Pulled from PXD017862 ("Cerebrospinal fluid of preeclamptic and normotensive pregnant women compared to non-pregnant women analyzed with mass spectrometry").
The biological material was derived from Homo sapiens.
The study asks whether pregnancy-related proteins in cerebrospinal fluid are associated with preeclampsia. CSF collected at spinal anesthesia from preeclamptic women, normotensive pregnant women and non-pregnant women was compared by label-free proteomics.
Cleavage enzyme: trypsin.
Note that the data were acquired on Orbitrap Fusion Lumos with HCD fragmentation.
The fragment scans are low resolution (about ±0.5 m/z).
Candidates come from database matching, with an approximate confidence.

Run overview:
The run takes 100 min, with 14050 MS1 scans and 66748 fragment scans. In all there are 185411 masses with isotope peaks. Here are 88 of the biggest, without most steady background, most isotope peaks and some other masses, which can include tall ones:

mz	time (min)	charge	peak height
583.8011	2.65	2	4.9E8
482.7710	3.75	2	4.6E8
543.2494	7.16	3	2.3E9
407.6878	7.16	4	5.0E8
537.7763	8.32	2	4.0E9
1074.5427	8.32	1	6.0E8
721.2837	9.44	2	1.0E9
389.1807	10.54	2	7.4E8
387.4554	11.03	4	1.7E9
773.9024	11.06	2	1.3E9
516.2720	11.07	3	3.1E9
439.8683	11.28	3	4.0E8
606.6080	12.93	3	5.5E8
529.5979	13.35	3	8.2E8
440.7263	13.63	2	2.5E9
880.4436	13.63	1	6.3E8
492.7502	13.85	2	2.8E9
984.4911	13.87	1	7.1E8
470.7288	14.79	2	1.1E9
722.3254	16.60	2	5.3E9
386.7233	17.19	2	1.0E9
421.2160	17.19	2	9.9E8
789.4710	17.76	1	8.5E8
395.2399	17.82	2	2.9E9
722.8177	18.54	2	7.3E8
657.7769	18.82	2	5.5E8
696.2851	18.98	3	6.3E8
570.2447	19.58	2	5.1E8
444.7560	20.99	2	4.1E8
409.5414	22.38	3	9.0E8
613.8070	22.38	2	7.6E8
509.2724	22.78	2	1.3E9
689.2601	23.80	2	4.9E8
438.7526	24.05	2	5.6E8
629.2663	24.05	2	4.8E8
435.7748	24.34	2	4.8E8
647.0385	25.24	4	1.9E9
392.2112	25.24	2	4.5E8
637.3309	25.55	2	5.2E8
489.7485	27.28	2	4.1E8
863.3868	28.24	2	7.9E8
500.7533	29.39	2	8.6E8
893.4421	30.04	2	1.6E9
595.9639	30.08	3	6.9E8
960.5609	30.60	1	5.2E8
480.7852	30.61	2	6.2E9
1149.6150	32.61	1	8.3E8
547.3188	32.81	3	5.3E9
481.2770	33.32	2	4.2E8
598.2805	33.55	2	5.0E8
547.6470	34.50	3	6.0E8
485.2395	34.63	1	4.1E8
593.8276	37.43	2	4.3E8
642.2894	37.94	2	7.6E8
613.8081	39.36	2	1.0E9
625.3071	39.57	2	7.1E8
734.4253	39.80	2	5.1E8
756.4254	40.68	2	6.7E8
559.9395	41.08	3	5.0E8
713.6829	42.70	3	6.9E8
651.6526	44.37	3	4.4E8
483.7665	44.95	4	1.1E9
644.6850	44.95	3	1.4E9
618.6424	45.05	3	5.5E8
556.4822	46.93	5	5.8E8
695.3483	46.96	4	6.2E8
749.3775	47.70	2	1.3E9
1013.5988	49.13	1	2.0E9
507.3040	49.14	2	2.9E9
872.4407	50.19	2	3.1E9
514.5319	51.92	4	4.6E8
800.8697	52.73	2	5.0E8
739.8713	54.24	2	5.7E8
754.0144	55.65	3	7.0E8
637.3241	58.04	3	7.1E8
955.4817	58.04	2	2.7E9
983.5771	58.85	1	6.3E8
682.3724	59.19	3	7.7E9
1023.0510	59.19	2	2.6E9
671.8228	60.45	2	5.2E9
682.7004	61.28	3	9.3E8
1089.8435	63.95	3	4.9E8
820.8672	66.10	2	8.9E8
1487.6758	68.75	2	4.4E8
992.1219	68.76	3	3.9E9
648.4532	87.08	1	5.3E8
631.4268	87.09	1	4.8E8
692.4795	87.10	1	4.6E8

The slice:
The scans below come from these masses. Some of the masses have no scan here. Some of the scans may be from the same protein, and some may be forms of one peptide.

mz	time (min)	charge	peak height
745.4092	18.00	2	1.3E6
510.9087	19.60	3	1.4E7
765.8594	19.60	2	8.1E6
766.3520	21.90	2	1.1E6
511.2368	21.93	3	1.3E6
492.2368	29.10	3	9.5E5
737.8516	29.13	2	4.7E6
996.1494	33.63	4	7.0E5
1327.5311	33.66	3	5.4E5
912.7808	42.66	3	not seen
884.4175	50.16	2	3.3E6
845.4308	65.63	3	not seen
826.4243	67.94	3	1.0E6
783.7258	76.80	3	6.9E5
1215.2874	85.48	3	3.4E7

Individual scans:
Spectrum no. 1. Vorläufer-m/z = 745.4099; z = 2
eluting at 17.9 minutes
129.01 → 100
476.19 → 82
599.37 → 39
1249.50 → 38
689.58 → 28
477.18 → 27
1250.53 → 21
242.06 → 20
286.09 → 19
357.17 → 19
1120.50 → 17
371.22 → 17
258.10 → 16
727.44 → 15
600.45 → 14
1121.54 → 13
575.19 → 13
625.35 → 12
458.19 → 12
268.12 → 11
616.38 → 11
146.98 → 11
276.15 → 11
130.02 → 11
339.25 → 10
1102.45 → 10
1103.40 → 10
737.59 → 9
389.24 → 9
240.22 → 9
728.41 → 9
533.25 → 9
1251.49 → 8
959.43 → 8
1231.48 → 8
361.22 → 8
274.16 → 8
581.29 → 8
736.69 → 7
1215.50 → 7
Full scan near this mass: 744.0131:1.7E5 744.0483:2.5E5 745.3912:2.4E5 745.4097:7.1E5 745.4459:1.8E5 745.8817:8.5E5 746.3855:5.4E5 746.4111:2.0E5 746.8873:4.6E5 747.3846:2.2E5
Fragment ions: {"y2": 276.15, "b2": 258.10, "b3": 371.22, "b5": 599.37, "y4-H2O": 476.19, "y11-NH3": 1215.50, "b2-H2O": 240.22, "b5-H2O": 581.29, "a4": 458.19, "a6": 727.44, "p-H2O^2": 736.69, "y4-H2O 13C": 477.18, "b5 13C": 600.45}
Peptide: QELDLRIGAAFTR, 85%; else none of these, 15%
From: DNA topoisomerase 3-alpha (TOP3A, Q13472)

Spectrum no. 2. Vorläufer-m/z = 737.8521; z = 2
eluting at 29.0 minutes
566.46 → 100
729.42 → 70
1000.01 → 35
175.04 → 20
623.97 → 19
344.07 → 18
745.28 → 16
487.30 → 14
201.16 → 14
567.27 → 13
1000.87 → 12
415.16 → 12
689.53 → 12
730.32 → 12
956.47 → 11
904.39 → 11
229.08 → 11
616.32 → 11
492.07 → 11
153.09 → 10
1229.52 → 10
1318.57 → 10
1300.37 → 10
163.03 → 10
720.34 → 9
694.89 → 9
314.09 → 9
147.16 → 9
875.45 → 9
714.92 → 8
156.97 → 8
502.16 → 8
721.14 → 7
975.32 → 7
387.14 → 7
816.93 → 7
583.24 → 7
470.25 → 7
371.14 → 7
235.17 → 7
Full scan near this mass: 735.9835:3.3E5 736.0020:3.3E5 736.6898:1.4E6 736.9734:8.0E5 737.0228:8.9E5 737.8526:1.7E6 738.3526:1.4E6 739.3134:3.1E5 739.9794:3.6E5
Fragment ions: {"y1": 175.04, "y4": 487.30, "y5": 616.32, "y6": 745.28, "y10^2": 566.46, "y11^2": 623.97, "y12^2": 689.53, "b2": 229.08, "b3": 344.07, "b4": 415.16, "b5": 502.16, "b7": 730.32, "y1-H2O": 156.97, "y2-NH3": 314.09, "y4-NH3": 470.25, "y8-NH3": 956.47, "y11-NH3": 1229.52, "b6-H2O": 583.24, "a2": 201.16, "a4": 387.14}
Peptide: PMDASVEEEGVRR, 99%
From: Cystatin-C (CST3, P01034)

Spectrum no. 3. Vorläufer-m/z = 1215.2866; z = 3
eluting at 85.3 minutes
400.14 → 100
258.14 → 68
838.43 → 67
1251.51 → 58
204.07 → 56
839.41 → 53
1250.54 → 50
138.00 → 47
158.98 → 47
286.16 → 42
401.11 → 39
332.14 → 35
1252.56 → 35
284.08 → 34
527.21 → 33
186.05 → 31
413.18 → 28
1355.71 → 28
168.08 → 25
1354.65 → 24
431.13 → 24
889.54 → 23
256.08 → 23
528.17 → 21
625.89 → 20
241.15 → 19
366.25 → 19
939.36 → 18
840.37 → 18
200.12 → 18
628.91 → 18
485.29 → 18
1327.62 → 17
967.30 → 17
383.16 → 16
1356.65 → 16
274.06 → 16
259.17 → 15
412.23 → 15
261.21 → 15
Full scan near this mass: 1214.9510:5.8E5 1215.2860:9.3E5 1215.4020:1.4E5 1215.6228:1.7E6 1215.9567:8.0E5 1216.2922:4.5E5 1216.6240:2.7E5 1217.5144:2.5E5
Fragment ions: {"y2": 204.07, "y3": 261.21, "y4": 332.14, "y5": 431.13, "y8": 838.43, "y9": 967.30, "y11": 1250.54, "y11^2": 625.89, "b2": 286.16, "b3": 400.14, "y2-H2O": 186.05, "y5-H2O": 413.18, "b3-NH3": 383.16, "a2": 258.14, "a4": 485.29, "Imm-W": 158.98}
Peptide: WVNLPEESLLRPAYVVPWQDPWEPFYVAGGK as its M+1 isotope, 85%; else none of these, 15%
From: Beta-1,4-glucuronyltransferase 1 (B4GAT1, O43505)

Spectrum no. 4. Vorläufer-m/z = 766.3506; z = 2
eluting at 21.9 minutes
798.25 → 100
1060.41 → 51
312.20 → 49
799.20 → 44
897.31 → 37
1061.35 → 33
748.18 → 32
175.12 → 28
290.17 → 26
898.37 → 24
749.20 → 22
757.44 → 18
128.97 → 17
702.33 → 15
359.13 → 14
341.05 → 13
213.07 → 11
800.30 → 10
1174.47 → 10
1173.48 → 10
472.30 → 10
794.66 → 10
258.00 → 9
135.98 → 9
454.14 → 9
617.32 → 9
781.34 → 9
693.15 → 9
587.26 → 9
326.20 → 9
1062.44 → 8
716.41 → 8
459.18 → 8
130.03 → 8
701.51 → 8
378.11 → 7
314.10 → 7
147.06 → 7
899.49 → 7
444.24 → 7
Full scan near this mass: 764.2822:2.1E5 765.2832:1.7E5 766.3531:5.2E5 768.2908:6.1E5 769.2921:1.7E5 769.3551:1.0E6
Fragment ions: {"y1": 175.12, "y2": 312.20, "y6": 798.25, "y7": 897.31, "y8": 1060.41, "y9": 1173.48, "y11^2": 702.33, "b2": 128.97, "b3": 258.00, "b4": 359.13, "b5": 472.30, "y6-NH3": 781.34, "b4-H2O": 341.05, "b5-H2O": 454.14, "b6-H2O": 617.32, "a5": 444.24, "y4 or y9^2": 587.26, "p-H2O^2": 757.44, "Imm-Y": 135.98, "y6 13C": 799.20, "y7 13C": 898.37, "y8 13C": 1061.35}
Peptide: GAQ[Deamidated]TLYVPNC[Carbamidomethyl]DHR, 90%
From: Insulin-like growth factor-binding protein 6 (IGFBP6, P24592)

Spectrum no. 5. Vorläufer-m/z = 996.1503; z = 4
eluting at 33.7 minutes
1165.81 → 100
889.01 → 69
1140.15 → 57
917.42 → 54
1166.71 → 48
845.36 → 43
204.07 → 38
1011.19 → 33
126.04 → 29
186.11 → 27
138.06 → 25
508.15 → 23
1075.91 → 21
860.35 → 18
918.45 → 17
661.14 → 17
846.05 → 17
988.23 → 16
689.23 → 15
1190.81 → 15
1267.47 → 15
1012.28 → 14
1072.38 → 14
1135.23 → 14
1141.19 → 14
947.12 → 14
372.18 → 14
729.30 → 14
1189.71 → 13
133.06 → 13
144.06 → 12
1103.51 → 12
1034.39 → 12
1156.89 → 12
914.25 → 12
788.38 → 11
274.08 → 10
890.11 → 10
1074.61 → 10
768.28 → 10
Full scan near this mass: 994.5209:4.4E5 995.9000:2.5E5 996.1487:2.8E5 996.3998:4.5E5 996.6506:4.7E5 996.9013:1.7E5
Fragment ions: {"y5": 661.14, "y17^2": 889.01, "y19^2": 1011.19, "y20^2": 1075.91, "y21^2": 1140.15, "y22^2": 1189.71, "y26^3": 917.42, "b11": 1072.38, "a1": 133.06, "a7": 689.23, "y14^2 or a8": 788.38}
Peptide: C[Carbamidomethyl]PGC[Carbamidomethyl]GQGVQAGC[Carbamidomethyl]PGGC[Carbamidomethyl]VEEEDGGSPAEGC[Carbamidomethyl]AEAEGC[Carbamidomethyl]LRR as its M+1 isotope, 90%
From: Insulin-like growth factor-binding protein 6 (IGFBP6, P24592)

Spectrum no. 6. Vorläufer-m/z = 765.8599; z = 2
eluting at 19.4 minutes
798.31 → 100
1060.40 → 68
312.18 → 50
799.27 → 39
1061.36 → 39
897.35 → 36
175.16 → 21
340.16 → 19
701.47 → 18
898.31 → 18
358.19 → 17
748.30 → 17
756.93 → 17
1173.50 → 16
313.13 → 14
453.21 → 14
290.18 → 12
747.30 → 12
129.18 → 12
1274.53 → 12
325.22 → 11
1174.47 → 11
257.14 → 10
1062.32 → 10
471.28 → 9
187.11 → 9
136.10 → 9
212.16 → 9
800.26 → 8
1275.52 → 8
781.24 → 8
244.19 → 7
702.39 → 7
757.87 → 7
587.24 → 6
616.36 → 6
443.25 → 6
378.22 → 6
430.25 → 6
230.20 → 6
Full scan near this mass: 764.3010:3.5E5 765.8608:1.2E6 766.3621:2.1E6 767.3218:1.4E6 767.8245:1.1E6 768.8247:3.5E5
Relative to scan 4, this peptide measures about 0.98 Da lighter. The peaks in common include scan 4's b2, y1, y2, y6, y7, y8 and y9.
Fragment ions: {"y1": 175.16, "y2": 312.18, "y4": 587.24, "y5": 701.47, "y6": 798.31, "y7": 897.35, "y8": 1060.40, "y9": 1173.50, "y10": 1274.53, "b2": 129.18, "b3": 257.14, "b4": 358.19, "b5": 471.28, "y6-NH3": 781.24, "b4-H2O": 340.16, "b5-H2O": 453.21, "b6-H2O": 616.36, "a5": 443.25, "p-H2O^2": 756.93, "Imm-Y": 136.10, "y5 13C": 702.39, "y6 13C": 799.27, "y7 13C": 898.31, "y8 13C": 1061.36, "y9 13C": 1174.47, "y10 13C": 1275.52}
Peptide: GAQTLYVPNC[Carbamidomethyl]DHR, 99%
From: Insulin-like growth factor-binding protein 6 (IGFBP6, P24592)

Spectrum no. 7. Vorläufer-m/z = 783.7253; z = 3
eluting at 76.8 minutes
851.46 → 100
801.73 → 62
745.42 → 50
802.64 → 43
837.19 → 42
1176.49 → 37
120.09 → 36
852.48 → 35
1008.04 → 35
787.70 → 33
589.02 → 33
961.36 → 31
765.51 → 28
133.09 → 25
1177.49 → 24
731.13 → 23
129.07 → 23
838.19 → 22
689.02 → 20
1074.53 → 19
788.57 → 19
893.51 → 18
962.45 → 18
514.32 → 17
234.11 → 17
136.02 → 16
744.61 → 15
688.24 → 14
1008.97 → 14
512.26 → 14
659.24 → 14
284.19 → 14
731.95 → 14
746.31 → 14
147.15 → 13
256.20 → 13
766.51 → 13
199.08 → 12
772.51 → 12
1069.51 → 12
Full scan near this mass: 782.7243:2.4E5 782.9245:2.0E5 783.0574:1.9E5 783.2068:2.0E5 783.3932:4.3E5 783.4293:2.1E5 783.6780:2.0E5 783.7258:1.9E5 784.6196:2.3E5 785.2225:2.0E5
Fragment ions: {"y1": 147.15, "y10": 1176.49, "y10^2": 589.02, "b8": 961.36, "b9": 1074.53, "b14^2": 837.19, "y1-H2O": 129.07, "y6-H2O": 659.24, "y8 or b15^2": 893.51, "Imm-F": 120.09, "b8 13C": 962.45, "y10 13C": 1177.49}
Peptide: MHITLCDFIVPWDTLSTTQK, 70%; else none of these, 30%
From: Metalloproteinase inhibitor 2 (TIMP2, P16035), if the peptide is right

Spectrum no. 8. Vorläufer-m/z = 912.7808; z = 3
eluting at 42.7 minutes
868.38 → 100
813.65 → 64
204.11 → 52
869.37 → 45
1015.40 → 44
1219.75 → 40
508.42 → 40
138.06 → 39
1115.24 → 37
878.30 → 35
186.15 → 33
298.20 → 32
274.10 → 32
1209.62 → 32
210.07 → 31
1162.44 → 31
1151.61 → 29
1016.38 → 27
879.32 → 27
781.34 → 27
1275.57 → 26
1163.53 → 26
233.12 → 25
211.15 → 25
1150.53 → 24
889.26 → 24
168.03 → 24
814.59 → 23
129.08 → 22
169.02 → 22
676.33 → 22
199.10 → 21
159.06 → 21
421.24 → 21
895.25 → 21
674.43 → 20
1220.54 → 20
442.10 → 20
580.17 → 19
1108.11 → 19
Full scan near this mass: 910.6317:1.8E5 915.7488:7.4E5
Fragment ions: {"y3^2": 210.07, "y6": 676.33, "y8": 878.30, "y9": 1015.40, "y10": 1162.44, "y11": 1275.57, "y20^2": 1115.24, "y21^3": 781.34, "y22^3": 813.65, "y24^3": 889.26, "b3": 298.20, "b5 or y9^2": 508.42, "y9 13C": 1016.38, "y10 13C": 1163.53}
Peptide: APEPISTQ[Deamidated]SHSVLILFHSDNSGENR, 55%; else APEPISTQSHSVLILFHSDNSGENR as its M+1 isotope, 20%; else none of these, 25%
The extra dalton could be deamidation or an isotope peak.
From: Mannan-binding lectin serine protease 1 (MASP1, P48740), if the peptide is right

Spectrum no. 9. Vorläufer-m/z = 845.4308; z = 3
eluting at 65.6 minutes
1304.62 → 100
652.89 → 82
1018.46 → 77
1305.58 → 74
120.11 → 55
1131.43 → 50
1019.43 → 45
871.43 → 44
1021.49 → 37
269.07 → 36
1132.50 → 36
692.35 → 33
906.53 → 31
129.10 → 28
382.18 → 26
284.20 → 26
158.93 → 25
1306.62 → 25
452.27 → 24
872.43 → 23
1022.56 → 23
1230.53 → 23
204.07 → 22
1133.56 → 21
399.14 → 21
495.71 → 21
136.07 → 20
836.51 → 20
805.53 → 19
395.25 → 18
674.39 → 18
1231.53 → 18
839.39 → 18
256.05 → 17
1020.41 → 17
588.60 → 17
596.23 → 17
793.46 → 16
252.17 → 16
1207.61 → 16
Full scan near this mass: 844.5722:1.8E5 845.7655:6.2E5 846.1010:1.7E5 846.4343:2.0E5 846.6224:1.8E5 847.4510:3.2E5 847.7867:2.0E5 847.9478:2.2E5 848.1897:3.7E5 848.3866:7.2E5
Fragment ions: {"y6": 692.35, "y7": 805.53, "y8": 906.53, "y9": 1021.49, "y10": 1207.61, "y11": 1304.62, "y11^2": 652.89, "b2": 269.07, "b3": 382.18, "b5": 596.23, "b7": 871.43, "b8": 1018.46, "b9": 1131.43, "b10": 1230.53, "y1-H2O": 129.10, "y6-H2O": 674.39, "p-H2O^3": 839.39, "Imm-F": 120.11, "Imm-W": 158.93, "b7 13C": 872.43, "b8 13C": 1019.43, "y9 13C": 1022.56, "b9 13C": 1132.50, "b10 13C": 1231.53, "y11 13C": 1305.58}
Peptide: MHITLC[Carbamidomethyl]DFIVPWDTLSTTQKK, 99%
From: Metalloproteinase inhibitor 2 (TIMP2, P16035)

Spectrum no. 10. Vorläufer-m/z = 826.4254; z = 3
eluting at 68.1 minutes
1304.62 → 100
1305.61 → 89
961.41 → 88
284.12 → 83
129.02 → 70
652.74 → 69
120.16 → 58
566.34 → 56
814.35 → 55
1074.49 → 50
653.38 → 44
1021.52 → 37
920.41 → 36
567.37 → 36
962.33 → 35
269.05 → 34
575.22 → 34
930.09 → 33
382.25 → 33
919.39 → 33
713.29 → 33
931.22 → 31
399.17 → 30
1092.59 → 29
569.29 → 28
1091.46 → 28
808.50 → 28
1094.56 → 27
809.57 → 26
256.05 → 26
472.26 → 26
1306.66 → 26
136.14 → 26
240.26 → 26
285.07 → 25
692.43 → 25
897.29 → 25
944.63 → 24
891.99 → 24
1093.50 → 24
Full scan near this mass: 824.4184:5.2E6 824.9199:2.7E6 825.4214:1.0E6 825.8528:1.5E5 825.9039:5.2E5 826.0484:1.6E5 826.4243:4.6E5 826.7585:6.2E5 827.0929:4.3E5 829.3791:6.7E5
Relative to scan 9, the neutral mass is about 57.02 Da lighter. The peaks in common include that scan's b2, b3, y6, y9, y11 and y11^2. Shifted by that mass: scan 9's b7 to 814.35, b8 to 961.41, b9 to 1074.49.
Fragment ions: {"y6": 692.43, "y9": 1021.52, "y11": 1304.62, "y11^2": 652.74, "b2": 269.05, "b3": 382.25, "b7": 814.35, "b8": 961.41, "b9": 1074.49, "y1-H2O": 129.02, "b8-H2O^2": 472.26, "Imm-F": 120.16, "b8 13C": 962.33, "y11 13C": 1305.61}
Peptide: MHITLCDFIVPWDTLSTTQKK, 90%
From: Metalloproteinase inhibitor 2 (TIMP2, P16035)

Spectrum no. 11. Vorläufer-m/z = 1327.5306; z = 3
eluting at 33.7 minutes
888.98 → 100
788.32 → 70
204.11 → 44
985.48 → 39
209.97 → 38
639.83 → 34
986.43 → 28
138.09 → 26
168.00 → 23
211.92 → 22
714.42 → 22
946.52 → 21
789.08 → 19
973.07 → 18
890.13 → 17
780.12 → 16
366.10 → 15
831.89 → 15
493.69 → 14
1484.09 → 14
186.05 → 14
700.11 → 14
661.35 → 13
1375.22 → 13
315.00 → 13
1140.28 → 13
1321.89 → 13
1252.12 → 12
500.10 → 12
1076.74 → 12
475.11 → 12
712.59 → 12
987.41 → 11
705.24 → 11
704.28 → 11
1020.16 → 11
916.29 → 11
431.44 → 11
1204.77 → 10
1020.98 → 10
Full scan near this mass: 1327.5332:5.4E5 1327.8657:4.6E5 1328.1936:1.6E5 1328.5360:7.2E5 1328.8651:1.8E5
Fragment ions: {"y5": 661.35, "y7^2": 431.44, "y11^2": 639.83, "y12^2": 704.28, "y15^2": 831.89, "y17^2": 888.98, "y18^2": 946.52, "y21^2": 1140.28, "y26^2": 1375.22, "b3": 315.00, "b4": 475.11, "b25^2": 1252.12, "b7-NH3": 700.11, "y14^2 or a8": 788.32, "a9 or b18^2": 916.29, "p-H2O^3": 1321.89}
Peptide: C[Carbamidomethyl]PGC[Carbamidomethyl]GQGVQAGC[Carbamidomethyl]PGGC[Carbamidomethyl]VEEEDGGSPAEGC[Carbamidomethyl]AEAEGC[Carbamidomethyl]LRR, 90%
From: Insulin-like growth factor-binding protein 6 (IGFBP6, P24592)

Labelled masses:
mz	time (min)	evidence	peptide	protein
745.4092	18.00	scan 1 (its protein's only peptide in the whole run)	QELDLRIGAAFTR	TOP3A (rests on one peptide)
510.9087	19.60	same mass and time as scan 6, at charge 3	GAQTLYVPNC[Carbamidomethyl]DHR	IGFBP6
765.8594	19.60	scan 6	GAQTLYVPNC[Carbamidomethyl]DHR	IGFBP6
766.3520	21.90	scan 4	GAQ[Deamidated]TLYVPNC[Carbamidomethyl]DHR	IGFBP6
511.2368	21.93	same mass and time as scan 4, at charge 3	GAQ[Deamidated]TLYVPNC[Carbamidomethyl]DHR	IGFBP6
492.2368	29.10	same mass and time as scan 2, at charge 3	PMDASVEEEGVRR	CST3
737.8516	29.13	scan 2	PMDASVEEEGVRR	CST3
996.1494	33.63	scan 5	C[Carbamidomethyl]PGC[Carbamidomethyl]GQGVQAGC[Carbamidomethyl]PGGC[Carbamidomethyl]VEEEDGGSPAEGC[Carbamidomethyl]AEAEGC[Carbamidomethyl]LRR as its M+1 isotope	IGFBP6
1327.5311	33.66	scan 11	C[Carbamidomethyl]PGC[Carbamidomethyl]GQGVQAGC[Carbamidomethyl]PGGC[Carbamidomethyl]VEEEDGGSPAEGC[Carbamidomethyl]AEAEGC[Carbamidomethyl]LRR	IGFBP6
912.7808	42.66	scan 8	APEPISTQ[Deamidated]SHSVLILFHSDNSGENR (uncertain)	MASP1, if the peptide is right
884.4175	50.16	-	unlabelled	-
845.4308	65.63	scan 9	MHITLC[Carbamidomethyl]DFIVPWDTLSTTQKK	TIMP2
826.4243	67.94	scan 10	MHITLCDFIVPWDTLSTTQKK	TIMP2
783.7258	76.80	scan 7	MHITLCDFIVPWDTLSTTQK (uncertain)	TIMP2, if the peptide is right
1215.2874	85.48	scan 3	WVNLPEESLLRPAYVVPWQDPWEPFYVAGGK as its M+1 isotope	B4GAT1

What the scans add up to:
- Scans 4, 5, 6 and 11: 2 peptides of Insulin-like growth factor-binding protein 6 (IGFBP6, P24592). These scans cover residues 29-66 and 181-193 of its 240 residues.